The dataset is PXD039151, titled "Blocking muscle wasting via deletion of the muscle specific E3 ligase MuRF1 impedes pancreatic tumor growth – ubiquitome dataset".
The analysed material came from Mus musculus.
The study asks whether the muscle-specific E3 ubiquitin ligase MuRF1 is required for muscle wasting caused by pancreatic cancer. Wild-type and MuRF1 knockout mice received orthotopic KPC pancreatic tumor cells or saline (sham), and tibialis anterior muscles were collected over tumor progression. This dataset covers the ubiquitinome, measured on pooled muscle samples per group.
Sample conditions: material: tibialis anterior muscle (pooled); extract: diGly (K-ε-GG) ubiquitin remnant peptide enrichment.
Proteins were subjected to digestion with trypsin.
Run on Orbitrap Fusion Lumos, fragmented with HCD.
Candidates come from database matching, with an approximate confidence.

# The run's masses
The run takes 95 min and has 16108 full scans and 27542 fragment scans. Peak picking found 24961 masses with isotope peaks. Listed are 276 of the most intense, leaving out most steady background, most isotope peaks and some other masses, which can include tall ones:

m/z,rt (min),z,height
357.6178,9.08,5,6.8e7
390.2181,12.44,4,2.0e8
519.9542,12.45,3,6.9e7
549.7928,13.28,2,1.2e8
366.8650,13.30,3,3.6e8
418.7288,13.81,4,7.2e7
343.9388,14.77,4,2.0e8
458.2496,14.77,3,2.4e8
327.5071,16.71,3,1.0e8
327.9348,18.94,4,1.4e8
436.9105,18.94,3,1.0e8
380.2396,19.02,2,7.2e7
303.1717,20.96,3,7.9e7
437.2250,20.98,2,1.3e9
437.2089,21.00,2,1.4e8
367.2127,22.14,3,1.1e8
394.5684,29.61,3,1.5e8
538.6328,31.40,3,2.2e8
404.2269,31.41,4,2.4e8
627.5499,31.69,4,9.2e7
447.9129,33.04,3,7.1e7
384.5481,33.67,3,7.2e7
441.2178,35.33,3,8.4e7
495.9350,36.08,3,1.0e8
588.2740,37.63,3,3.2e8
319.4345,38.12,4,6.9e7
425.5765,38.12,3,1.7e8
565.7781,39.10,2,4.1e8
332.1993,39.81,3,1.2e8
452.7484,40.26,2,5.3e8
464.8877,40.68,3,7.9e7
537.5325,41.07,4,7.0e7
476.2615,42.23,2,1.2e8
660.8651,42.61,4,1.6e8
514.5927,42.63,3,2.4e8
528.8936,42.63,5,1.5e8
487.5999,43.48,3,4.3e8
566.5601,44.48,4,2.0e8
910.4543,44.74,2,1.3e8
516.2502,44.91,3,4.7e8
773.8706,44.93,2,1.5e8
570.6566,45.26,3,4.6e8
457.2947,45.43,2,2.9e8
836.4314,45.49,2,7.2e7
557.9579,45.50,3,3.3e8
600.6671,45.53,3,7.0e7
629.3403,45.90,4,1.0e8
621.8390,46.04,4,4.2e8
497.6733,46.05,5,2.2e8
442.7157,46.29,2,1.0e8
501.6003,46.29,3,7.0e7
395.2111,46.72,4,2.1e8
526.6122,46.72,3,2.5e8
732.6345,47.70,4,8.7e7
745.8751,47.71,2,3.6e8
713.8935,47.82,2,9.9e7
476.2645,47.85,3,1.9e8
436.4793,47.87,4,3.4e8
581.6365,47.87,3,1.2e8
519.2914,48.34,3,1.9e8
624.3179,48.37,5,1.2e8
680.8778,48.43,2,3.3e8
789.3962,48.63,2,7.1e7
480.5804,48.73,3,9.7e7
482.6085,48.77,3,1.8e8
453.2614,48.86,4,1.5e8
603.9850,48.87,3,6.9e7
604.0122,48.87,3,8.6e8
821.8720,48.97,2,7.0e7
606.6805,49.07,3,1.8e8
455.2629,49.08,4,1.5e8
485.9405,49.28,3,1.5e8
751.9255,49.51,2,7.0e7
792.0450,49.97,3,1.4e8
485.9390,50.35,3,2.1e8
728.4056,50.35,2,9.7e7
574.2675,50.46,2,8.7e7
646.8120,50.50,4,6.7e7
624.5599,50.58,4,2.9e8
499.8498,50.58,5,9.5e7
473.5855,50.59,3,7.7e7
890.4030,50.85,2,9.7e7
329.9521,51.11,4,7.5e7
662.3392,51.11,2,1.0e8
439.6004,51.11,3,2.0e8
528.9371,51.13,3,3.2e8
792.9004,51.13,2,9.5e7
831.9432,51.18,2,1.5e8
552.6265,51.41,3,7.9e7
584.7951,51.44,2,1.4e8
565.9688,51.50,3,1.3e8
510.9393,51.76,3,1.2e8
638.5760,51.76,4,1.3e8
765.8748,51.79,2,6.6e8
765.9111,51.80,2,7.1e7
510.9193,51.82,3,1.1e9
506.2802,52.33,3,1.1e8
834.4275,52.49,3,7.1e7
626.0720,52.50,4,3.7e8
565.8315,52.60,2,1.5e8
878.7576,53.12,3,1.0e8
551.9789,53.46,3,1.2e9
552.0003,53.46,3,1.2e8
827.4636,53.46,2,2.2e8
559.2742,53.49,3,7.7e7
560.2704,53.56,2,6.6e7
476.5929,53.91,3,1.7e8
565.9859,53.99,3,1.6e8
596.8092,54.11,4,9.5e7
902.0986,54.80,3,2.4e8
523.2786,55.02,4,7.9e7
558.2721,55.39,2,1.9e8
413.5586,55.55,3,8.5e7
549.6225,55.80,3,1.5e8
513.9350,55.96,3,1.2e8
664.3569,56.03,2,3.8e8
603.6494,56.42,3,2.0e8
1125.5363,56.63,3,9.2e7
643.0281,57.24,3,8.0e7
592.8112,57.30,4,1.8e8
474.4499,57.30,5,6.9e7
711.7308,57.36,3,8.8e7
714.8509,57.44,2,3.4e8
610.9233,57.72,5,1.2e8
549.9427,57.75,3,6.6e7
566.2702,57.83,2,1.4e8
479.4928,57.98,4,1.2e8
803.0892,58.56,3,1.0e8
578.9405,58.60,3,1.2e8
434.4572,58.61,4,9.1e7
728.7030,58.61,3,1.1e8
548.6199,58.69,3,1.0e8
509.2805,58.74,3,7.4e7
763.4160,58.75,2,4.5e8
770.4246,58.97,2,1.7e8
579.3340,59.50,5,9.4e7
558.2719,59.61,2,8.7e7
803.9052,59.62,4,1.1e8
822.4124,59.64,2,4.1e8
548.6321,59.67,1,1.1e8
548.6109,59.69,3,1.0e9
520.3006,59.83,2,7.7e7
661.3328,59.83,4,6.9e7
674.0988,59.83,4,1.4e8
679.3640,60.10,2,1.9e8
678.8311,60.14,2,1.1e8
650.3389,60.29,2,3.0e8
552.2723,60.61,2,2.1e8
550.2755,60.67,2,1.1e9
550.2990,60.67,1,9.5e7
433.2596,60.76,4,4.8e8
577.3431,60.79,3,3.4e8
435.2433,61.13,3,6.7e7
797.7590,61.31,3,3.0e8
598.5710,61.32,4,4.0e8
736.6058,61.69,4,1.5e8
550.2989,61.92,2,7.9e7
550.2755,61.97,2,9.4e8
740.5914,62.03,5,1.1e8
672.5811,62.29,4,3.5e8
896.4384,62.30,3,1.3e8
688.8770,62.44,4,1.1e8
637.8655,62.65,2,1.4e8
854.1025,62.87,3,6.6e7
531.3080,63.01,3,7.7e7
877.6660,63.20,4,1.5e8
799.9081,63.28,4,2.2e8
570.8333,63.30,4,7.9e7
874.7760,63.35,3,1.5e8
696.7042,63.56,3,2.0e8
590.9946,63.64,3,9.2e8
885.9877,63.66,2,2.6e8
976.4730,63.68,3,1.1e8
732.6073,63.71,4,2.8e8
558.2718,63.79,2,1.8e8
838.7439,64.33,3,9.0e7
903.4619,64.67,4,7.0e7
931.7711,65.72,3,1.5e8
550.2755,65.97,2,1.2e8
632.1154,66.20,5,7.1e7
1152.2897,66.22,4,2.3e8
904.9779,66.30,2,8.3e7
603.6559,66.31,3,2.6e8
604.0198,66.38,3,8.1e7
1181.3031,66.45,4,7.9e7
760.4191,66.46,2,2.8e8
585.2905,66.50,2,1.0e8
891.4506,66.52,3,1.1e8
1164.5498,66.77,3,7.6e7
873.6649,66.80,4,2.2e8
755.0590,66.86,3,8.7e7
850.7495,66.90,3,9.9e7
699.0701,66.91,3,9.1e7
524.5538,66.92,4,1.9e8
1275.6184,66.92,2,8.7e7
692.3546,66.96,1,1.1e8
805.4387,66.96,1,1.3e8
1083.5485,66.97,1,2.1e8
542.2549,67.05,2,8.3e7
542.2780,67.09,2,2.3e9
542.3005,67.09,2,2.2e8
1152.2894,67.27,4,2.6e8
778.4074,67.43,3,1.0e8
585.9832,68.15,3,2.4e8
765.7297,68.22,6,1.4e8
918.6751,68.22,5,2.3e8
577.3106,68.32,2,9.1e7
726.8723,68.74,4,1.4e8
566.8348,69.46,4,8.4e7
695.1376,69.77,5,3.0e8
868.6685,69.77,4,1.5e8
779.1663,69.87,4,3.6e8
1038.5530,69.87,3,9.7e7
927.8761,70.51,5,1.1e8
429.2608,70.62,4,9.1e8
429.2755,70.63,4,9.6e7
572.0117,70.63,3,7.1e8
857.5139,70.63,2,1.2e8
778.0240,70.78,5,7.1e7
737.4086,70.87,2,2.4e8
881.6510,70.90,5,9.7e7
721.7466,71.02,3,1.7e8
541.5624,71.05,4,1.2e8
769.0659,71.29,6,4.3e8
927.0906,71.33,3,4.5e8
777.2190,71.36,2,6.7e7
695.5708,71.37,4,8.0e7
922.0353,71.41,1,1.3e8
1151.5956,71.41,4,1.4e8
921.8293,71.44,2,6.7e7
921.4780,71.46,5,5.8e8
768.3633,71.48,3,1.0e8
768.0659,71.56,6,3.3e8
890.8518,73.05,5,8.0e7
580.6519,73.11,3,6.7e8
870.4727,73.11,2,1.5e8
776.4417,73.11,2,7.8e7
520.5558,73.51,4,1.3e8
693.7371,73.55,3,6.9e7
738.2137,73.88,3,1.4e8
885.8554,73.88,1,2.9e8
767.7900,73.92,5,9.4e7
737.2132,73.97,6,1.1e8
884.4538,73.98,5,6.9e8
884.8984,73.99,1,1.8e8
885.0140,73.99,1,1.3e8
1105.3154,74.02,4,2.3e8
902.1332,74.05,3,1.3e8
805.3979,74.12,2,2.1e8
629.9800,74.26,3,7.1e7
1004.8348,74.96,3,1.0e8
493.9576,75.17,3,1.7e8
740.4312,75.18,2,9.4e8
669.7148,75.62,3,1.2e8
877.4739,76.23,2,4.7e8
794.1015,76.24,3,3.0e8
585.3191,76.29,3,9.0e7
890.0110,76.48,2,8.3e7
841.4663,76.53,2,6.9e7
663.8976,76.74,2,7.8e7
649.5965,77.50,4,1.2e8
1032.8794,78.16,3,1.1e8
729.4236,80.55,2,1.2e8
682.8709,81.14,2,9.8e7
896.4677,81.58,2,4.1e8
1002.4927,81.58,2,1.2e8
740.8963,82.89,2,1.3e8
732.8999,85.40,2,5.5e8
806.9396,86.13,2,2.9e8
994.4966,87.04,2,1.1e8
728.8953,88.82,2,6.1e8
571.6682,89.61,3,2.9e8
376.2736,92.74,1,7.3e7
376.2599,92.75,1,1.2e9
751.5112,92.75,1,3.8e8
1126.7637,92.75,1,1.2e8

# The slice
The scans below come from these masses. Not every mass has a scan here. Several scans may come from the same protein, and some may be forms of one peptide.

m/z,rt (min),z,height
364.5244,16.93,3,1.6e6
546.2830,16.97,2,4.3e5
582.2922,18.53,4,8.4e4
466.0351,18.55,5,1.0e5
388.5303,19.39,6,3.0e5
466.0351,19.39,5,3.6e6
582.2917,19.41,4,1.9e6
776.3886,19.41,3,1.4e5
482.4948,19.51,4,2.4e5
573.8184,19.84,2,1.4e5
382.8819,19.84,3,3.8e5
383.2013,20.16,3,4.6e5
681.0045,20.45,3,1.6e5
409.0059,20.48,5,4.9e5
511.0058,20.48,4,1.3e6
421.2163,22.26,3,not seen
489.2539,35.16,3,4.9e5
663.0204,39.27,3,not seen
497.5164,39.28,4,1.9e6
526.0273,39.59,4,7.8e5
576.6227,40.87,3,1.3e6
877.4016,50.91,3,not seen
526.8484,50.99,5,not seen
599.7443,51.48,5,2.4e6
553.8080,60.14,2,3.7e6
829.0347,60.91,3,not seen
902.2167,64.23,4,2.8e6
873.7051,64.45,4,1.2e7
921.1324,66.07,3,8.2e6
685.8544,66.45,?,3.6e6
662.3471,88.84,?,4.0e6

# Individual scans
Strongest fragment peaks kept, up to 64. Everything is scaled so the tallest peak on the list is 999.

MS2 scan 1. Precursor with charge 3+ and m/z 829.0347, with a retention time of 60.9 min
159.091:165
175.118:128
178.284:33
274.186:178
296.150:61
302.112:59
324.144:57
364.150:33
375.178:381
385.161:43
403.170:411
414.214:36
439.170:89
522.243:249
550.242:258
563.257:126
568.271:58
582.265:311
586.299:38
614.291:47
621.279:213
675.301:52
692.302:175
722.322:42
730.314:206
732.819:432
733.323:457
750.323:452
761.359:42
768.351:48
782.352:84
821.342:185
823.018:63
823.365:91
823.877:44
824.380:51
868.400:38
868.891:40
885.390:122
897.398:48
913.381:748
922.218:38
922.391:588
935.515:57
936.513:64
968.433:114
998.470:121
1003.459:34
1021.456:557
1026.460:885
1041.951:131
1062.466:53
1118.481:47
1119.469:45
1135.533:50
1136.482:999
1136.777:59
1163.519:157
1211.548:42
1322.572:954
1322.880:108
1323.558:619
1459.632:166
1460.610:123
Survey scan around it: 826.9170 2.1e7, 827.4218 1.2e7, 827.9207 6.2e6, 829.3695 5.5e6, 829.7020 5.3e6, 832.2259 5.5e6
Sequence: (pyro)-QGPHFAEYLHWDVTEEC(cam)EVR
Confidence: high
Ion assignments: 1136.482 = y9+, 1322.572 = y10+, 1026.460 = b9+, 913.381 = b8+, 922.391 = y7+, 1021.456 = y8+, 733.323 = b12++ isotope, 750.323 = b7+, 732.819 = b12++, 403.170 = b4+, 375.178 = a4+, 582.265 = b10++, 550.242 = b5+, 522.243 = a5+, 621.279 = b6+, 730.314 = y11++, 821.342 = y6+, 274.186 = y2+, 692.302 = y5+, 1459.632 = y11+, 159.091 = immonium W, 1163.519 = b10+, 175.118 = y1+, 563.257 = y4+, 885.390 = a8+, 998.470 = a9+, 968.433 = y15++, 823.365 = precursor-NH3+++, 439.170 = internal-HWD, 782.352 = b13++, 823.018 = precursor-H2O+++, 296.150 = internal-HW-CO, 302.112 = internal-WD, 324.144 = internal-HW, 675.301 = b11++, 824.380 = b14-H2O++ isotope, 1135.533 = a10+, 897.398 = b15++, 1118.481 = y9-H2O+, 1119.469 = y9-NH3+, 823.877 = b14-H2O++, 385.161 = b4-H2O+, 722.322 = a7+, 868.400 = y13++, 414.214 = internal-YLH, 1003.459 = y8-H2O+, 364.150 = internal-AEY

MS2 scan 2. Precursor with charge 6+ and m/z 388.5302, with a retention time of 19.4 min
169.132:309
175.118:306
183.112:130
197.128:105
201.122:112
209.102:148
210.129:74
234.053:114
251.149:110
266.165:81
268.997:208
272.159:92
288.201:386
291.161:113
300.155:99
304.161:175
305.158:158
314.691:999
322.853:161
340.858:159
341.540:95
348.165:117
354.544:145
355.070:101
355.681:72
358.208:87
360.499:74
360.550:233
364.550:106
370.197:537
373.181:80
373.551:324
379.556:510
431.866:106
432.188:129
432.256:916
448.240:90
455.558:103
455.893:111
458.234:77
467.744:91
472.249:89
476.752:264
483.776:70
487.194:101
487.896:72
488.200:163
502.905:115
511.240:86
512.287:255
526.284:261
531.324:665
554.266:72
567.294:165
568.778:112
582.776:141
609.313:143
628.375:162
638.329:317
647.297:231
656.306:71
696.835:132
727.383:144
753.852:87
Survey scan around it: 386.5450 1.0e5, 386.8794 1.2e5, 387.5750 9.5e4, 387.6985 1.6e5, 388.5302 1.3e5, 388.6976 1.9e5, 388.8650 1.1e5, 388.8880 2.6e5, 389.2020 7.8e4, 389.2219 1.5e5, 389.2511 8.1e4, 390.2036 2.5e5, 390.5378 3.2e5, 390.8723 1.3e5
Sequence: EVHHK(gg)NWHEVNSSPVKER
Confidence: fairly high
Ion assignments: 314.691 = y5++, 432.256 = y3+, 531.324 = y4+, 175.118 = y1+, 647.297 = b9-H2O++, 304.161 = y2+, 628.375 = y5+, 582.776 = b8-H2O++, 696.835 = b10-H2O++, 348.165 = b3-H2O+, 201.122 = a2+, 753.852 = b11-H2O++, 358.208 = y6++, 266.165 = y4++, 210.129 = y5+++, 656.306 = b9++

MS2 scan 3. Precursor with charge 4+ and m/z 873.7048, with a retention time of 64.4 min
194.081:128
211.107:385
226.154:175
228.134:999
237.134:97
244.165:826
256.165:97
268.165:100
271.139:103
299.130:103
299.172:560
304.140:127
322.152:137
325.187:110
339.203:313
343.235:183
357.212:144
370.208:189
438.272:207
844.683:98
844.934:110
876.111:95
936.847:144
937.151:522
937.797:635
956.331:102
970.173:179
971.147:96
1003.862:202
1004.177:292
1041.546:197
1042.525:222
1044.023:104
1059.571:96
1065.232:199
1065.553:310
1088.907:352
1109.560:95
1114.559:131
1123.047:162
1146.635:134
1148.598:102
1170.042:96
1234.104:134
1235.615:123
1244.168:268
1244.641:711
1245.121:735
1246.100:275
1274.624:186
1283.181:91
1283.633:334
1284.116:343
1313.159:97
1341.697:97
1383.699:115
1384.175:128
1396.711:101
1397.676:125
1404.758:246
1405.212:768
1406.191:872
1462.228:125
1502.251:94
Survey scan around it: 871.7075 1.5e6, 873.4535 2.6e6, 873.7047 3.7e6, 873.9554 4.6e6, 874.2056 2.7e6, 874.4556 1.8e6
Sequence: VQAALTVPSHPYGITLLN(deam)C(cam)DGHSMTLGWKVPK
Confidence: low
Could also be: VQAALTVPSHPYGITLLNC(cam)DGHSMTLGWKVPK with an M+1 precursor (very low)
Deamidation and a 13C precursor both add about 1 Da.
Ion assignments for the leading candidate: 228.134 = b2+, 244.165 = y2+, 1405.212 = y25++, 1244.641 = y22++, 299.172 = b3+, 211.107 = b2-NH3+, 1088.907 = y30+++, 1065.232 = y29+++, 1041.546 = y28+++, 370.208 = b4+, 343.235 = y3+, 970.173 = y26+++, 226.154 = y2-H2O+, 357.212 = internal-AALT, 322.152 = internal-PSH, 1146.635 = y10+, 1114.559 = y20++, 304.140 = internal-PSH-H2O, 1235.615 = y22-H2O++, 271.139 = internal-QAA, 1313.159 = y23++, 256.165 = internal-AAL, 1502.251 = b28-H2O++

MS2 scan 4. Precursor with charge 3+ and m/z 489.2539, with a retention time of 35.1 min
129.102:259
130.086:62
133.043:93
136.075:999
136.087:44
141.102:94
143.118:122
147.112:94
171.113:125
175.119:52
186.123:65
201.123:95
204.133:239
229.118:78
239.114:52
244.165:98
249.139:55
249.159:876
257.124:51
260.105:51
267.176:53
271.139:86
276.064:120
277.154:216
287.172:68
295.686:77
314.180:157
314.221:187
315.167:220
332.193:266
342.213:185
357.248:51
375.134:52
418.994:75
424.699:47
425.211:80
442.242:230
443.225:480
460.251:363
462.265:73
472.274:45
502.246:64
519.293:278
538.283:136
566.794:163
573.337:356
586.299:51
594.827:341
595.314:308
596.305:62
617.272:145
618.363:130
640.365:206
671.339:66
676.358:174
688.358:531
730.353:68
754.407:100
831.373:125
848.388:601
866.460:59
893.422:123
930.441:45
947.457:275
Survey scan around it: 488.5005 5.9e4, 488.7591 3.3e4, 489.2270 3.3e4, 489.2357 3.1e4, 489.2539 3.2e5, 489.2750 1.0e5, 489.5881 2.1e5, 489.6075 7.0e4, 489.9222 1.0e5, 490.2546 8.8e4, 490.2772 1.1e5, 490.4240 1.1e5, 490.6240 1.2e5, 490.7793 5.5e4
Sequence: YLK(gg)VC(cam)DLQQGK
Confidence: high
Ion assignments: 136.075 = immonium Y, 249.159 = a2+, 848.388 = y7+, 688.358 = y6+, 443.225 = y4-NH3+, 460.251 = y4+, 573.337 = y5+, 595.314 = y9++, 519.293 = b3+, 947.457 = y8+, 332.193 = y3+, 129.102 = y1-H2O+, 204.133 = y2+, 442.242 = y4-H2O+, 315.167 = y3-NH3+, 277.154 = b2+, 342.213 = internal-K(gg)V, 314.180 = y3-H2O+, 617.272 = internal-K(gg)VC(cam)D, 618.363 = b4+, 831.373 = y7-NH3+, 893.422 = b6+, 276.064 = internal-C(cam)D, 201.123 = internal-DL-CO, 147.112 = y1+, 133.043 = immonium C(cam), 229.118 = internal-DL, 287.172 = y5++, 671.339 = y6-NH3+, 186.123 = y2-H2O+, 502.246 = internal-K(gg)VC(cam), 130.086 = y1-NH3+, 375.134 = internal-VC(cam)D, 586.299 = y9-H2O++, 260.105 = internal-VC(cam), 257.124 = internal-QQ, 424.699 = y7++, 930.441 = y8-NH3+

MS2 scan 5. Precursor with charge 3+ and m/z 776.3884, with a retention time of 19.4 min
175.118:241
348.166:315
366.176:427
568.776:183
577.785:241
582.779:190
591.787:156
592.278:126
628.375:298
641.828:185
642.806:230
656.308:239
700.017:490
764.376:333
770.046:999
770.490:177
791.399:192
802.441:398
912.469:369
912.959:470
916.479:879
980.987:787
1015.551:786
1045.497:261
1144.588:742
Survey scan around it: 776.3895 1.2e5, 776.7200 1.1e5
Sequence: EVHHK(gg)NWHEVNSSPVKER with an M+1 precursor
Confidence: high
Ion assignments: 770.046 = precursor-H2O+++, 916.479 = y8+, 980.987 = y15++, 1015.551 = y9+, 1144.588 = y10+, 700.017 = y16+++, 366.176 = b3+, 802.441 = y7+, 912.469 = y14++, 348.166 = b3-H2O+, 628.375 = y5+, 1045.497 = b7+, 175.118 = y1+, 656.308 = b9++, 791.399 = y13++, 582.779 = b8-H2O++, 591.787 = b8++

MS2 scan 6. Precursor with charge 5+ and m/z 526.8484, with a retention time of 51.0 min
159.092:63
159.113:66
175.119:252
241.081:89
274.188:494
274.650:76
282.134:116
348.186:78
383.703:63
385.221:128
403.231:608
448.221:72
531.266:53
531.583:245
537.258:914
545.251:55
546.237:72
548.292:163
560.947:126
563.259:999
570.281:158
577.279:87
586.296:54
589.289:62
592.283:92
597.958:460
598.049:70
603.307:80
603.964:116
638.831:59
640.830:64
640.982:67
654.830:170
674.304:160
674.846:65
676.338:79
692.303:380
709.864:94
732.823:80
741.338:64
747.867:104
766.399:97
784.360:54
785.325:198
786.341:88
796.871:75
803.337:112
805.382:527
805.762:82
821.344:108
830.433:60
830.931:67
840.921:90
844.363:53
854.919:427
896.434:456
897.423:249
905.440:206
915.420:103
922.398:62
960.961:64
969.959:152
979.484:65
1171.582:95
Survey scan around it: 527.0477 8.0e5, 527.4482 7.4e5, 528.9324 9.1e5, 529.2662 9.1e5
Against scan 1, this peptide measures about 145.12 Da heavier. Recurring here: that scan's y1+, y2+, y4+, y5+, y6+ and y7+. Moved by the same mass, divided by the ion's charge: scan 1's b4+ to 548.292 (b5+ here), b6+ to 766.399 (b7+ here), b9+ to 1171.582 (b10+ here), b10++ to 654.830 (b11++ here), b11++ to 747.867 (b12++ here).
Sequence: KQGPHFAEYLHWDVTEEC(cam)EVR
Confidence: high
Ion assignments: 563.259 = y4+, 537.258 = b13+++, 403.231 = y3+, 805.382 = b13++, 274.188 = y2+, 896.434 = b15-H2O++, 854.919 = b14++, 692.303 = y5+, 175.119 = y1+, 905.440 = b15++, 654.830 = b11++, 548.292 = b5+, 674.304 = y5-H2O+, 570.281 = b14+++, 969.959 = b16++, 385.221 = y3-H2O+, 282.134 = y4++, 603.964 = b15+++, 803.337 = y6-H2O+, 821.344 = y6+, 747.867 = b12++, 766.399 = b7+, 1171.582 = b10+, 786.341 = b19+++, 348.186 = b6++, 274.650 = b5++, 796.871 = b13-NH3++, 546.237 = y4-NH3+, 448.221 = b8++, 960.961 = b16-H2O++, 383.703 = b7++, 159.092 = immonium W, 922.398 = y7+, 545.251 = y4-H2O+, 586.296 = b10++, 531.266 = b5-NH3+

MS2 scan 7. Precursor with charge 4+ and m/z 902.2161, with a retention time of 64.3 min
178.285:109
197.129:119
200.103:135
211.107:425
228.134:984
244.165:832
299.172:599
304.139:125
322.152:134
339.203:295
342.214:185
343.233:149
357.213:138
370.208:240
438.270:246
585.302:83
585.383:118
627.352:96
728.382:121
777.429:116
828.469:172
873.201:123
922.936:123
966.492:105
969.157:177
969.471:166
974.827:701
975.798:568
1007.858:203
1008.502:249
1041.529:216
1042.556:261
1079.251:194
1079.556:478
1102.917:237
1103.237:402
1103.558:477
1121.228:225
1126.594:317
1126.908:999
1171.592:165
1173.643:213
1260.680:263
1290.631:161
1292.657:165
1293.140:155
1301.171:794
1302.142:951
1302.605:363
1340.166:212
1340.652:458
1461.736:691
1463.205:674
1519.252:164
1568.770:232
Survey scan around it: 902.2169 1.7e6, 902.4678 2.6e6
Sequence: VQAALTVPSHPYGITLLNC(cam)DGHSMTLGWK(gg)VPK with an M+1 precursor
Confidence: medium
Could also be: VQAALTVPSHPYGITLLN(deam)C(cam)DGHSMTLGWK(gg)VPK (very low)
Deamidation and a 13C precursor both add about 1 Da.
Ion assignments for the leading candidate: 228.134 = b2+, 244.165 = y2+, 1301.171 = y22++, 974.827 = y25+++, 1461.736 = y25++, 299.172 = b3+, 211.107 = b2-NH3+, 1126.594 = y30+++, 1260.680 = y10+, 370.208 = b4+, 1102.917 = y29+++, 1121.228 = b30+++, 1041.529 = y27+++, 1173.643 = y9+, 1007.858 = y26+++, 342.214 = a4+, 828.469 = y6+, 1292.657 = y22-NH3++, 343.233 = y3+, 357.213 = internal-AALT, 200.103 = internal-QA, 322.152 = internal-PSH, 304.139 = internal-PSH-H2O, 197.129 = internal-VP, 585.383 = y4+

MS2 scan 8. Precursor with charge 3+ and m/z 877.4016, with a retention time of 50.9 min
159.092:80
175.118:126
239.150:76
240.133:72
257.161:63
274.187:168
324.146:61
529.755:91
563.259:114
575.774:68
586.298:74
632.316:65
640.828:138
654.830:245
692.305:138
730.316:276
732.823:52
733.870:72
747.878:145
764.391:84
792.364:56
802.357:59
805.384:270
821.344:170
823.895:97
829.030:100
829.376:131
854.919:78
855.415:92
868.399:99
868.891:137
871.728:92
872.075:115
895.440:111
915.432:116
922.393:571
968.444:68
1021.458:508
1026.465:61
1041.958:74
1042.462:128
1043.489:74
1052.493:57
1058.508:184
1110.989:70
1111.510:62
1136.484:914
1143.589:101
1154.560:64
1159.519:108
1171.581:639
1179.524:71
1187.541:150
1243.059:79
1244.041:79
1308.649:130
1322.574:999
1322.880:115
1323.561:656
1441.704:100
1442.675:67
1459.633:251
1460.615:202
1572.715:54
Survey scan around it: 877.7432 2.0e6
Same neutral mass as scan 6, in a different charge state and at about the same time. Shared peaks include that scan's b13++, b14++, y1+, y2+, y4+, y5+, y6+ and y7+.
Sequence: KQGPHFAEYLHWDVTEEC(cam)EVR
Confidence: fairly high
Ion assignments: 1322.574 = y10+, 1136.484 = y9+, 1171.581 = b10+, 922.393 = y7+, 1021.458 = y8+, 730.316 = y11++, 805.384 = b13++, 1459.633 = y11+, 654.830 = b11++, 1058.508 = b9+, 821.344 = y6+, 274.187 = y2+, 1187.541 = y19++, 747.878 = b12++, 692.305 = y5+, 1308.649 = b11+, 1042.462 = y16++ isotope, 175.118 = y1+, 563.259 = y4+, 895.440 = b8+, 1143.589 = a10+, 868.399 = y13++, 871.728 = precursor-NH3+++, 855.415 = b14++ isotope, 529.755 = b9++, 159.092 = immonium W, 1243.059 = y20-NH3++, 854.919 = b14++, 239.150 = b2-H2O+, 586.298 = b10++, 1041.958 = y16++, 240.133 = b2-NH3+, 968.444 = y15++, 1154.560 = b10-NH3+, 257.161 = b2+, 324.146 = internal-HW, 1572.715 = y12+

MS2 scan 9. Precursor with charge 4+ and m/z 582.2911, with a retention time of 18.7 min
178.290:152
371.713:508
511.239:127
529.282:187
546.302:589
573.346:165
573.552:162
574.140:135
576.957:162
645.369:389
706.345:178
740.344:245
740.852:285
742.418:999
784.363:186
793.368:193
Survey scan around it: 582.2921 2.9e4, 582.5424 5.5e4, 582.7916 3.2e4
Sequence: EVHHKNWHEVNSSPVK(gg)ER
Confidence: low
Ion assignments: 742.418 = y5+, 546.302 = y3+, 371.713 = y5++, 645.369 = y4+, 740.852 = b12-NH3++, 740.344 = b12-H2O++, 529.282 = y3-NH3+, 784.363 = b13-NH3++

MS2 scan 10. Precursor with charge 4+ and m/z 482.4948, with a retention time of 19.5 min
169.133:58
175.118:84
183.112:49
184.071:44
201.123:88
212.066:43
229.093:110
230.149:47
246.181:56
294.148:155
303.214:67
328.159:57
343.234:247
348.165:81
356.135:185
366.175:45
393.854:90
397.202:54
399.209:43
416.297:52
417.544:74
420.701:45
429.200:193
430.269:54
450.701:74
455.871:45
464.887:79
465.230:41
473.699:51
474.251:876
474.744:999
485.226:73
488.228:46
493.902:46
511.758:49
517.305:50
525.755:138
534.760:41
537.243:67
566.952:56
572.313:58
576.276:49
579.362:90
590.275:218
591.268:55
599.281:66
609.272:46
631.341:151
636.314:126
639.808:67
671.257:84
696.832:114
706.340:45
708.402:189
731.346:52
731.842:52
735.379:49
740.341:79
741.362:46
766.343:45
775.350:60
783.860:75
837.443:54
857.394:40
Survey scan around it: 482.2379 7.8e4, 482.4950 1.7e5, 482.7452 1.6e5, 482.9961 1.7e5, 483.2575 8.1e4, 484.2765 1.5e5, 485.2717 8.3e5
Sequence: EVHHKNWHEVNSSPVK
Confidence: high
Ion assignments: 343.234 = y3+, 590.275 = b9-H2O++, 631.341 = b5+, 525.755 = b8-H2O++, 696.832 = b11-H2O++, 201.123 = a2+, 348.165 = b3-H2O+, 740.341 = b12-H2O++, 783.860 = b13-H2O++, 485.226 = b4-H2O+, 639.808 = b10-H2O++, 599.281 = b9++, 246.181 = y2+, 566.952 = y14+++, 430.269 = y4+, 517.305 = y5+, 366.175 = b3+, 534.760 = b8++

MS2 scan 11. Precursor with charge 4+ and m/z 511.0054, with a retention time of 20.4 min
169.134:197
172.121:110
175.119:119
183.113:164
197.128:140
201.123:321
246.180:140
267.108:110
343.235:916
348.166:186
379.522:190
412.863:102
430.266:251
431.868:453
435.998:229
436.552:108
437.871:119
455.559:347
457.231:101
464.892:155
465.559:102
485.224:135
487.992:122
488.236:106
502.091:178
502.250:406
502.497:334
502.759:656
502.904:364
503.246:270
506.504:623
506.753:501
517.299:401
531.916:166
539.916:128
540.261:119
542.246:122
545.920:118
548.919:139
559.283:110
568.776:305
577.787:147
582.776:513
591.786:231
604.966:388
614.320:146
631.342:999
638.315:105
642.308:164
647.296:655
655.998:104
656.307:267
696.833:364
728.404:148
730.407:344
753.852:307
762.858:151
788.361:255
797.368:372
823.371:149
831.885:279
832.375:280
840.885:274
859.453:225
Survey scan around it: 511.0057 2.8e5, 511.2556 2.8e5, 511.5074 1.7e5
Relative to scan 10, this peptide measures about 114.04 Da heavier. Shared peaks include scan 10's y2+, y3+, y4+ and y5+. Moved by the same mass, divided by the ion's charge: that scan's b8++ to 591.786, b9++ to 656.307, y14+++ to 604.966.
Sequence: EVHHK(gg)NWHEVNSSPVK
Confidence: high
Ion assignments: 631.342 = y6+, 343.235 = y3+, 647.296 = b9-H2O++, 506.504 = precursor-H2O++++, 582.776 = b8-H2O++, 506.753 = precursor-NH3++++, 517.299 = y5+, 604.966 = y14+++, 797.368 = b12-H2O++, 696.833 = b10-H2O++, 730.407 = y7+, 201.123 = a2+, 753.852 = b11-H2O++, 840.885 = b13-H2O++, 656.307 = b9++, 430.266 = y4+, 591.786 = b8++, 859.453 = y8+, 169.134 = internal-PV-CO, 348.166 = b3-H2O+, 762.858 = b11++, 614.320 = y6-NH3+, 246.180 = y2+, 197.128 = internal-PV, 485.224 = b4-H2O+, 437.871 = b9+++, 172.121 = y3++, 559.283 = y13+++, 267.108 = internal-HE

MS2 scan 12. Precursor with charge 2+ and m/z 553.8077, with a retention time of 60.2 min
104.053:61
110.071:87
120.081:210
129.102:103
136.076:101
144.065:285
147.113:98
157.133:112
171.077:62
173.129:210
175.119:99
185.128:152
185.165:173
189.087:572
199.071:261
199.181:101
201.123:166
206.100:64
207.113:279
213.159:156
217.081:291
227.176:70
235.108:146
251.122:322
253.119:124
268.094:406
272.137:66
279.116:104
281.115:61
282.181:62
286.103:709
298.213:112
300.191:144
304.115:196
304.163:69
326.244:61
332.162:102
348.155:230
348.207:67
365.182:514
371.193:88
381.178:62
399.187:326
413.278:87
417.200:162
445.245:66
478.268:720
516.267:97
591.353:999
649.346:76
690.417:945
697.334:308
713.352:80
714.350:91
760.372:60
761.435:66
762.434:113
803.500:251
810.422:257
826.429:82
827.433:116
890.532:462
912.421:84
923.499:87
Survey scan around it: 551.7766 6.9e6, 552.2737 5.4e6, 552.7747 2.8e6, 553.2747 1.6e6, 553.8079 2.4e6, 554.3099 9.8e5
Sequence: DTSLVILW(diox)K
Confidence: fairly high
Ion assignments: 591.353 = y4+, 690.417 = y5+, 478.268 = y3+, 286.103 = b3-H2O+, 189.087 = a2+, 365.182 = y2+, 890.532 = y7+, 399.187 = b4-H2O+, 217.081 = b2+, 199.071 = b2-H2O+, 803.500 = y6+, 348.155 = y2-NH3+, 173.129 = internal-SL-CO, 304.115 = b3+, 185.165 = internal-LV-CO, 201.123 = internal-SL, 417.200 = b4+, 213.159 = internal-LV, 300.191 = internal-SLV, 129.102 = y1-H2O+, 332.162 = internal-LW(diox), 199.181 = internal-IL-CO, 147.113 = y1+, 516.267 = b5+, 413.278 = internal-SLVI, 227.176 = internal-IL, 304.163 = internal-LW(diox)-CO, 445.245 = internal-ILW(diox), 282.181 = internal-SLV-H2O, 326.244 = internal-LVI

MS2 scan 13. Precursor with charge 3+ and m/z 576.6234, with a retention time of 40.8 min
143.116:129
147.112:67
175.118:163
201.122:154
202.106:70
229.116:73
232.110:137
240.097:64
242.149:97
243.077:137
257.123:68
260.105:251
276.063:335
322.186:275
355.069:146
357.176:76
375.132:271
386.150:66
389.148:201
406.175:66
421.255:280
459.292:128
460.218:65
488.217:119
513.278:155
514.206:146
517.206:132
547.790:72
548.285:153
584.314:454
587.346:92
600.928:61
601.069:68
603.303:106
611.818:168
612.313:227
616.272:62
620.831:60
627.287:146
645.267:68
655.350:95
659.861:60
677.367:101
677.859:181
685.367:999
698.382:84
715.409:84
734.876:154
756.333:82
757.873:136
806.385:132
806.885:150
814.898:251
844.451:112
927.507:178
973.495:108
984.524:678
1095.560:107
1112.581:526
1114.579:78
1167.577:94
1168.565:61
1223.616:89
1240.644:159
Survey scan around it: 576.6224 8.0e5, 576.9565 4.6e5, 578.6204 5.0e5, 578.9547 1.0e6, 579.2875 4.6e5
Sequence: VC(cam)DLQQGK(gg)TYVFR
Confidence: high
Ion assignments: 685.367 = y5+, 984.524 = y7+, 1112.581 = y8+, 584.314 = y4+, 276.063 = internal-C(cam)D, 421.255 = y3+, 322.186 = y2+, 375.132 = b3+, 260.105 = b2+, 814.898 = y12++, 612.313 = y9-NH3++, 389.148 = internal-C(cam)DL, 927.507 = y6+, 611.818 = y9-H2O++, 175.118 = y1+, 1240.644 = y9+, 734.876 = y11++, 201.122 = internal-DL-CO, 548.285 = y8-NH3++, 806.885 = y12-NH3++ isotope, 232.110 = a2+, 517.206 = internal-C(cam)DLQ, 806.385 = y12-NH3++, 488.217 = b4+, 1095.560 = y8-NH3+, 677.367 = y10++, 242.149 = internal-LQ, 1223.616 = y9-NH3+, 357.176 = internal-DLQ, 229.116 = internal-DL, 547.790 = y8-H2O++, 257.123 = internal-QQ, 460.218 = a4+, 616.272 = b5+, 620.831 = y9++

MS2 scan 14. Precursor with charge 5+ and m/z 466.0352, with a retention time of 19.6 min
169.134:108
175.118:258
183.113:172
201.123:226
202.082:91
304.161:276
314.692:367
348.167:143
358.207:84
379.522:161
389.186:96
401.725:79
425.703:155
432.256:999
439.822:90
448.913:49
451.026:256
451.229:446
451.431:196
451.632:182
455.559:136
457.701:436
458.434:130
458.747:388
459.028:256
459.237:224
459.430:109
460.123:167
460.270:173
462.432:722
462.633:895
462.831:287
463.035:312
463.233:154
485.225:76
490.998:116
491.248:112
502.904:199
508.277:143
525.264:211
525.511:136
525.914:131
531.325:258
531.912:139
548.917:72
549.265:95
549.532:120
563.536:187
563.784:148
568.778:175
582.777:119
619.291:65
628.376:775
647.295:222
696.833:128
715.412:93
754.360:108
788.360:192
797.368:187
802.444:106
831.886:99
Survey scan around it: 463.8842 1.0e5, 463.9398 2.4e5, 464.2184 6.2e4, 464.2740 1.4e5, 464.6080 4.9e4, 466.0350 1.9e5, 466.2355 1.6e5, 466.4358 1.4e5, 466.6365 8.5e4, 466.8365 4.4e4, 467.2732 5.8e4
Same neutral mass as scan 2, in a different charge state and at about the same time. Recurring here: scan 2's y1+, y2+, y3+, y4+, y5+, y5++ and y6++.
Sequence: EVHHK(gg)NWHEVNSSPVKER
Confidence: high
Ion assignments: 432.256 = y3+, 462.633 = precursor-NH3^5, 628.376 = y5+, 462.432 = precursor-H2O^5, 458.747 = y8++, 314.692 = y5++, 463.035 = precursor-NH3^5 2nd isotope, 462.831 = precursor-NH3^5 isotope, 304.161 = y2+, 175.118 = y1+, 531.325 = y4+, 201.123 = a2+, 647.295 = b9-H2O++, 797.368 = b12-H2O++, 463.233 = precursor-NH3^5 3rd isotope, 508.277 = y9++, 348.167 = b3-H2O+, 696.833 = b10-H2O++, 582.777 = b8-H2O++, 802.444 = y7+, 715.412 = y6+, 202.082 = internal-NS, 358.207 = y6++, 401.725 = y7++, 485.225 = b4-H2O+

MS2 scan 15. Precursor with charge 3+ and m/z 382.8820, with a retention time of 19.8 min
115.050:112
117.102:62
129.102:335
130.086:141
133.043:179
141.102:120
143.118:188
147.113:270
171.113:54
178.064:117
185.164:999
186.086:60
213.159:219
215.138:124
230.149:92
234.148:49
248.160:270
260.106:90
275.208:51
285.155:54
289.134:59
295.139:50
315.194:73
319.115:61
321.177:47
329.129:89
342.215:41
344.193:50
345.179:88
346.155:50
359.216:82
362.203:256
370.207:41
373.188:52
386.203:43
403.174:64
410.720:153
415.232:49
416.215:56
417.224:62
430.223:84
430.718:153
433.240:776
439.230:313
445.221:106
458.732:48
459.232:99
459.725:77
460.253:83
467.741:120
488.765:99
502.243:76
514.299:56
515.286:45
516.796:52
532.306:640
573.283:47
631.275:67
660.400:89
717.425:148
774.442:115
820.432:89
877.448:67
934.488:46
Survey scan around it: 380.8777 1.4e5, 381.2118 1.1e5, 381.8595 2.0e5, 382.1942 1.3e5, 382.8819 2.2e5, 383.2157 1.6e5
Sequence: LVC(cam)K(gg)VANTK
Confidence: high
Ion assignments: 185.164 = a2+, 433.240 = y4+, 532.306 = y5+, 129.102 = y1-H2O+, 248.160 = y2+, 147.113 = y1+, 362.203 = y3+, 213.159 = b2+, 143.118 = internal-VA-CO, 133.043 = immonium C(cam), 130.086 = y1-NH3+, 467.741 = y7++, 774.442 = y6+, 459.232 = y7-NH3++, 230.149 = y2-H2O+, 260.106 = internal-VC(cam), 345.179 = y3-NH3+, 502.243 = internal-VC(cam)K(gg), 403.174 = internal-C(cam)K(gg), 186.086 = internal-AN, 416.215 = y4-NH3+, 514.299 = y5-H2O+, 171.113 = internal-VA, 285.155 = internal-VAN, 373.188 = b3+, 344.193 = y3-H2O+, 415.232 = y4-H2O+, 458.732 = y7-H2O++, 573.283 = internal-C(cam)K(gg)VA, 515.286 = y5-NH3+, 386.203 = internal-VANT, 342.215 = internal-K(gg)V

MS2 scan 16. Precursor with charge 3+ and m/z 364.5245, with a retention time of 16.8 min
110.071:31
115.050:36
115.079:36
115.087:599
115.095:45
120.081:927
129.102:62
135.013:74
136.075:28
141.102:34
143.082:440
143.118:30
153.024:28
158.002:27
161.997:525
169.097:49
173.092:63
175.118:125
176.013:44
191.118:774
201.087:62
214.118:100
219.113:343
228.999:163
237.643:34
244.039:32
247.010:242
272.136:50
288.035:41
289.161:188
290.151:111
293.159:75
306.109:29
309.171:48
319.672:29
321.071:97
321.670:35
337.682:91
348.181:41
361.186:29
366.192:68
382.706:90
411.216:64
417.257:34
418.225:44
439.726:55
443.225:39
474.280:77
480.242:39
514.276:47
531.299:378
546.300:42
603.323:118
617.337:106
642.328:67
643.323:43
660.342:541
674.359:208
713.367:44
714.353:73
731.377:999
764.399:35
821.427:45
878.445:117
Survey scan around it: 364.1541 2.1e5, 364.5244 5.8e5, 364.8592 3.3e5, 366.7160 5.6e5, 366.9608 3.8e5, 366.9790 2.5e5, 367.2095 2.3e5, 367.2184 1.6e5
Sequence: AAAFAEK(gg)NR
Confidence: high
Ion assignments: 731.377 = y5+, 120.081 = immonium F, 191.118 = internal-AF-CO, 115.087 = a2+, 660.342 = y4+, 143.082 = b2+, 531.299 = y3+, 219.113 = internal-AF, 289.161 = y2+, 175.118 = y1+, 878.445 = y6+, 290.151 = internal-AAF, 214.118 = b3+, 714.353 = y5-NH3+, 366.192 = y5++, 642.328 = y4-H2O+, 173.092 = internal-AE-CO, 201.087 = internal-AE, 439.726 = y6++, 272.136 = y2-NH3+, 514.276 = y3-NH3+, 713.367 = y5-H2O+, 443.225 = internal-AEK(gg), 321.670 = y4-H2O++, 361.186 = b4+

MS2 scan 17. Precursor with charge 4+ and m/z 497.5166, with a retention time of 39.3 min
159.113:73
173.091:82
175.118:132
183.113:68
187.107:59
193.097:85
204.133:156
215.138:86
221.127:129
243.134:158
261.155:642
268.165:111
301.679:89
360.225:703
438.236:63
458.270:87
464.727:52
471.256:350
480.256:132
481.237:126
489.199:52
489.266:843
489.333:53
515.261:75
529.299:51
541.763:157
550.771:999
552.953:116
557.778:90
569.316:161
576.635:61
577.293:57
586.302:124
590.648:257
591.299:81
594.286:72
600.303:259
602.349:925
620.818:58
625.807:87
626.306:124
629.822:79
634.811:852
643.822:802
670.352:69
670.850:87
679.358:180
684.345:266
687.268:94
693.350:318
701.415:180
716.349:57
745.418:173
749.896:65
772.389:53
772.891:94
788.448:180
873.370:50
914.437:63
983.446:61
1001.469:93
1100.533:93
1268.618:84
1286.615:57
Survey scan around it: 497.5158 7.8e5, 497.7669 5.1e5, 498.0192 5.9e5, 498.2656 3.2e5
Sequence: ATLKDDRGQDVSVLEVGGK
Confidence: high
Ion assignments: 550.771 = b10++, 602.349 = y6+, 634.811 = b12-H2O++, 489.266 = y5+, 643.822 = b12++, 360.225 = y4+, 261.155 = y3+, 471.256 = y5-H2O+, 693.350 = b13++, 684.345 = b13-H2O++, 600.303 = b11++, 788.448 = y8+, 701.415 = y7+, 243.134 = internal-LE, 541.763 = b10-H2O++, 204.133 = y2+, 626.306 = b6-H2O+, 268.165 = b3-H2O+, 1100.533 = b10+, 301.679 = y6++, 215.138 = internal-TL, 1268.618 = b12-H2O+, 173.091 = b2+, 591.299 = b11-H2O++, 749.896 = b14++, 187.107 = y2-NH3+, 1286.615 = b12+, 529.299 = b5+

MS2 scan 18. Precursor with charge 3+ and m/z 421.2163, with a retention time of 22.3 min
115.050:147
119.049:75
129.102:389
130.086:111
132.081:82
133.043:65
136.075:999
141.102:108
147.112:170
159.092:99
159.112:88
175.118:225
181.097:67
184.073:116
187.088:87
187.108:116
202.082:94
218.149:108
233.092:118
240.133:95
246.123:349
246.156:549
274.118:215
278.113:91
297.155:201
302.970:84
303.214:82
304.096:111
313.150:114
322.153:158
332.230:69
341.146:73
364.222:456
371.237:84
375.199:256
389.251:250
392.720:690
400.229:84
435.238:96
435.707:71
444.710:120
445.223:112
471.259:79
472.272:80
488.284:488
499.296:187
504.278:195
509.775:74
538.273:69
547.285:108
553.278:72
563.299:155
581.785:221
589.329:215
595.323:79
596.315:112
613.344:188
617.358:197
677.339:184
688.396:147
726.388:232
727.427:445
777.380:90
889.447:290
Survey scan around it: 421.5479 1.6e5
Sequence: VSWYHK(gg)EAK
Confidence: high
Ion assignments: 136.075 = immonium Y, 129.102 = y1-H2O+, 889.447 = y6+, 726.388 = y5+, 581.785 = y8++, 589.329 = y4+, 297.155 = y6+++, 147.112 = y1+, 187.108 = b2+, 130.086 = y1-NH3+, 218.149 = y2+, 159.092 = immonium W, 159.112 = a2+, 538.273 = y7++

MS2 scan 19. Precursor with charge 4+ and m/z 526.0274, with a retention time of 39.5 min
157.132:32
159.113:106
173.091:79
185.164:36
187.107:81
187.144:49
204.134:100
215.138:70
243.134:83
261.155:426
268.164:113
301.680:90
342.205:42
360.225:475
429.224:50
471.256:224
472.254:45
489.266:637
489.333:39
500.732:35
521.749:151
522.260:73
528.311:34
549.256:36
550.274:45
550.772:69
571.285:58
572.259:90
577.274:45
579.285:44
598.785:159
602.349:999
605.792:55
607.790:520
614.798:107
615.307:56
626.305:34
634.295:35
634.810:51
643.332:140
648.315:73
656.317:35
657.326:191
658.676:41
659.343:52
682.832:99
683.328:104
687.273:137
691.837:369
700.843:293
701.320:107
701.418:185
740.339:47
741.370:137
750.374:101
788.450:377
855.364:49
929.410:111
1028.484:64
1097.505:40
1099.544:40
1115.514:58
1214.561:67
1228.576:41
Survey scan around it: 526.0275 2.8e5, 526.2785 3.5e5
Against scan 17, this peptide measures about 114.04 Da heavier. Recurring here: scan 17's y2+, y3+, y4+, y5+, y6+, y6++, y7+ and y8+. Shifted by that mass, divided by the ion's charge: that scan's b5+ to 643.332, b10+ to 1214.561, b10++ to 607.790, b11++ to 657.326, b12++ to 700.843.
Sequence: ATLK(gg)DDRGQDVSVLEVGGK
Confidence: high
Ion assignments: 602.349 = y6+, 489.266 = y5+, 607.790 = b10++, 360.225 = y4+, 261.155 = y3+, 788.450 = y8+, 691.837 = b12-H2O++, 700.843 = b12++, 471.256 = y5-H2O+, 657.326 = b11++, 701.418 = y7+, 598.785 = b10-H2O++, 643.332 = b5+, 741.370 = b13-H2O++, 268.164 = b3-H2O+, 750.374 = b13++, 204.134 = y2+, 301.680 = y6++, 243.134 = internal-LE, 187.107 = y2-NH3+, 173.091 = b2+, 648.315 = b11-H2O++, 215.138 = internal-TL, 1214.561 = b10+, 187.144 = internal-TL-CO, 550.274 = b9++, 342.205 = y7-H2O++, 1099.544 = b9+, 626.305 = b5-NH3+, 528.311 = b4+

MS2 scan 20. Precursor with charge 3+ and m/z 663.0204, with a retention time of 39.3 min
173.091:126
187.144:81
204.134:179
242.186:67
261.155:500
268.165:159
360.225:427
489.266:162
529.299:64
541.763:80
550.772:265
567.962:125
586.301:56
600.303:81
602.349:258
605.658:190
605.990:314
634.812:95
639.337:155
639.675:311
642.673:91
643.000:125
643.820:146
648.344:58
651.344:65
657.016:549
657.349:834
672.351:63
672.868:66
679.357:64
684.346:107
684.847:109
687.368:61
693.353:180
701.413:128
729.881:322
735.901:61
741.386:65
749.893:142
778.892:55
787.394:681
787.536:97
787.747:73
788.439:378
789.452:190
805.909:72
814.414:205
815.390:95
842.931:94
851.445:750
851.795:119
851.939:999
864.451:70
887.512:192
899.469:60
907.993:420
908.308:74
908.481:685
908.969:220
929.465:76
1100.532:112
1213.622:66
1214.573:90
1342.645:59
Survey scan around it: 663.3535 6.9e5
Same neutral mass as scan 17, at another charge and at about the same time. Recurring here: scan 17's b14++, y2+, y3+, y4+, y5+, y6+, y7+ and y8+.
Sequence: ATLKDDRGQDVSVLEVGGK
Confidence: high
Ion assignments: 657.349 = precursor-NH3+++, 851.445 = y16++, 787.394 = y15++, 657.016 = precursor-H2O+++, 261.155 = y3+, 360.225 = y4+, 907.993 = y17++, 788.439 = y8+, 729.881 = y14++, 605.990 = y17+++ isotope, 639.675 = y18+++ isotope, 550.772 = b10++, 602.349 = y6+, 814.414 = b15++, 887.512 = y9+, 605.658 = y17+++, 693.353 = b13++, 204.134 = y2+, 489.266 = y5+, 268.165 = b3-H2O+, 639.337 = y18+++, 643.820 = b12++, 749.893 = b14++, 701.413 = y7+, 173.091 = b2+, 567.962 = y16+++, 1100.532 = b10+, 684.847 = b13-NH3++, 684.346 = b13-H2O++, 634.812 = b12-H2O++, 842.931 = y16-NH3++, 600.303 = b11++, 541.763 = b10-H2O++, 805.909 = b15-NH3++, 242.186 = internal-LK, 741.386 = b14-NH3++, 529.299 = b5+, 899.469 = y17-NH3++, 778.892 = y15-NH3++

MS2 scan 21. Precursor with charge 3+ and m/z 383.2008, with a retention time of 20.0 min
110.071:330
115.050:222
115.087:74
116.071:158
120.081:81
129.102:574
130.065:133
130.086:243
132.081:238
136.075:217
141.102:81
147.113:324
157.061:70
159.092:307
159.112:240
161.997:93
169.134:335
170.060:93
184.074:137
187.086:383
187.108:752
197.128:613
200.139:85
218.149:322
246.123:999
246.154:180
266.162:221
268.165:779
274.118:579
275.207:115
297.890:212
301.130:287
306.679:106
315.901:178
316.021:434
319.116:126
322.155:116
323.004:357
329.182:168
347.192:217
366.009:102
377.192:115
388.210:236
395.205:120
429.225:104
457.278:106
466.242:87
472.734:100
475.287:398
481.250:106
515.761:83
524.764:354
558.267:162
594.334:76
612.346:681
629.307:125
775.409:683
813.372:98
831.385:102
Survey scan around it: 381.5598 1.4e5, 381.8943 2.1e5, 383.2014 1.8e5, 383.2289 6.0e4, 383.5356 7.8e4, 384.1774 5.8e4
Compared with scan 18, the neutral mass is about 114.05 Da lighter. The peaks in common include scan 18's b2+, y1+ and y2+. Shifted by that mass, divided by the ion's charge: that scan's y4+ to 475.287, y5+ to 612.346, y6+ to 775.409, y7++ to 481.250, y8++ to 524.764.
Sequence: VSWYHKEAK
Confidence: high
Ion assignments: 246.123 = internal-SW-CO, 187.108 = b2+, 775.409 = y6+, 612.346 = y5+, 274.118 = internal-SW, 129.102 = y1-H2O+, 475.287 = y4+, 524.764 = y8++, 110.071 = immonium H, 147.113 = y1+, 218.149 = y2+, 159.092 = immonium W, 301.130 = internal-YH, 130.086 = y1-NH3+, 159.112 = a2+, 388.210 = y6++, 266.162 = internal-HK, 136.075 = immonium Y, 347.192 = y3+, 329.182 = y3-H2O+, 558.267 = internal-YHKE, 395.205 = internal-HKE, 377.192 = internal-HKE-H2O, 457.278 = y4-H2O+, 481.250 = y7++, 306.679 = y5++, 429.225 = internal-YHK, 472.734 = y7-NH3++, 466.242 = internal-HKEA, 200.139 = y2-H2O+, 515.761 = y8-H2O++, 594.334 = y5-H2O+

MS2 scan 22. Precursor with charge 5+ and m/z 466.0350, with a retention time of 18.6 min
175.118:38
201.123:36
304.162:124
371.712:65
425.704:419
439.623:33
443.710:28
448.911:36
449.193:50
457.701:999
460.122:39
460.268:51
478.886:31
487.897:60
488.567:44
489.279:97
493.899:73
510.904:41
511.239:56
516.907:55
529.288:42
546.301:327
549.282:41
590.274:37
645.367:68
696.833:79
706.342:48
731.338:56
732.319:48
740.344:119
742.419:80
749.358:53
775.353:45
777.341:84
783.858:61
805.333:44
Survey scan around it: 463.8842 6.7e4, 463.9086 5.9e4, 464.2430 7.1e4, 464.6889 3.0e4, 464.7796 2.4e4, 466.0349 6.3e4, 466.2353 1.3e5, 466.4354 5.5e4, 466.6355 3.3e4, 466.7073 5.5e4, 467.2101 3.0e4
Sequence: EVHHKNWHEVNSSPVK(gg)ER
Confidence: fairly high
Ion assignments: 546.301 = y3+, 304.162 = y2+, 740.344 = b12-H2O++, 742.419 = y5+, 696.833 = b11-H2O++, 645.367 = y4+, 371.712 = y5++, 783.858 = b13-H2O++, 749.358 = b12++, 175.118 = y1+, 590.274 = b9-H2O++, 201.123 = a2+

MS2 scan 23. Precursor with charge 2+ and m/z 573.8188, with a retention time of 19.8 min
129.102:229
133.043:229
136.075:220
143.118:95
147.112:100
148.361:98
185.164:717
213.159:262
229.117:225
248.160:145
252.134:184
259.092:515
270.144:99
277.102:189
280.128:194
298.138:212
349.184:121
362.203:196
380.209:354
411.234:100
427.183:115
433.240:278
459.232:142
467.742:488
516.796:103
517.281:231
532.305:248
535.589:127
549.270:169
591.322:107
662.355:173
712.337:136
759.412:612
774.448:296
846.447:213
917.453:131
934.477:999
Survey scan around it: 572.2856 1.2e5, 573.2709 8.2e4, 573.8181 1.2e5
Same neutral mass as scan 15, in a different charge state and at about the same time. The peaks in common include that scan's b2+, y1+, y2+, y3+, y4+, y5+, y6+ and y7++.
Sequence: LVC(cam)K(gg)VANTK
Confidence: high
Ion assignments: 934.477 = y7+, 185.164 = a2+, 467.742 = y7++, 774.448 = y6+, 433.240 = y4+, 213.159 = b2+, 532.305 = y5+, 517.281 = y8++, 133.043 = immonium C(cam), 129.102 = y1-H2O+, 362.203 = y3+, 248.160 = y2+, 459.232 = y7-NH3++, 917.453 = y7-NH3+, 349.184 = b5-NH3++, 147.112 = y1+

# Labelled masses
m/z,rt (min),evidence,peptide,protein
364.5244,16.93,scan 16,AAAFAEK(gg)NR,Myom2
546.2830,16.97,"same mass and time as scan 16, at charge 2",AAAFAEK(gg)NR,Myom2
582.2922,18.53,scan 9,EVHHKNWHEVNSSPVK(gg)ER (uncertain),"Myom2, if the peptide is right"
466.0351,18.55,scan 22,EVHHKNWHEVNSSPVK(gg)ER,Myom2
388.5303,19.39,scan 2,EVHHK(gg)NWHEVNSSPVKER,Myom2
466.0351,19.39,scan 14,EVHHK(gg)NWHEVNSSPVKER,Myom2
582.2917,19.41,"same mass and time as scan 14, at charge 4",EVHHK(gg)NWHEVNSSPVKER,Myom2
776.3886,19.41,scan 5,EVHHK(gg)NWHEVNSSPVKER with an M+1 precursor,Myom2
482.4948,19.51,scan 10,EVHHKNWHEVNSSPVK,Myom2
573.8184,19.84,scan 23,LVC(cam)K(gg)VANTK,Myom2
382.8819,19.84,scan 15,LVC(cam)K(gg)VANTK,Myom2
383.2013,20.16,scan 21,VSWYHKEAK,Myom2
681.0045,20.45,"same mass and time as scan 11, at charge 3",EVHHK(gg)NWHEVNSSPVK,Myom2
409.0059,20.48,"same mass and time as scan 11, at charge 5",EVHHK(gg)NWHEVNSSPVK,Myom2
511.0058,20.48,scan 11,EVHHK(gg)NWHEVNSSPVK,Myom2
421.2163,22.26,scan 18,VSWYHK(gg)EAK,Myom2
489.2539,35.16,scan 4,YLK(gg)VC(cam)DLQQGK,Myom2
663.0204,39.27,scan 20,ATLKDDRGQDVSVLEVGGK,Myom2
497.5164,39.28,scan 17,ATLKDDRGQDVSVLEVGGK,Myom2
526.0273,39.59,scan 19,ATLK(gg)DDRGQDVSVLEVGGK,Myom2
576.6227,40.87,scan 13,VC(cam)DLQQGK(gg)TYVFR,Myom2
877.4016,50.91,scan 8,KQGPHFAEYLHWDVTEEC(cam)EVR,Myom2
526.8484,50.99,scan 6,KQGPHFAEYLHWDVTEEC(cam)EVR,Myom2
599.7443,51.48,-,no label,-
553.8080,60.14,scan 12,DTSLVILW(diox)K,Myom2
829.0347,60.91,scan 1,(pyro)-QGPHFAEYLHWDVTEEC(cam)EVR,Myom2
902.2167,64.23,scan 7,VQAALTVPSHPYGITLLNC(cam)DGHSMTLGWK(gg)VPK with an M+1 precursor (uncertain),Myom2
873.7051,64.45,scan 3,VQAALTVPSHPYGITLLN(deam)C(cam)DGHSMTLGWKVPK (uncertain),"Myom2, if the peptide is right"
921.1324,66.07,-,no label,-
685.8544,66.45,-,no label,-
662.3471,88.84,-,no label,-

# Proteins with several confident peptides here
- Scans 1, 2, 4, 5, 6, 7, 8, 10, 11, 12, 13, 14, 15, 16, 17, 18, 19, 20, 21, 22 and 23: 12 peptides of Myomesin 2 (Myom2, Q14BI5). These scans cover residues 704-735, 751-768, 826-834, 871-886, 1127-1156, 1200-1218, 1262-1270 and 1335-1343 of its 1463 residues. Scans 3 and 9 may belong here too.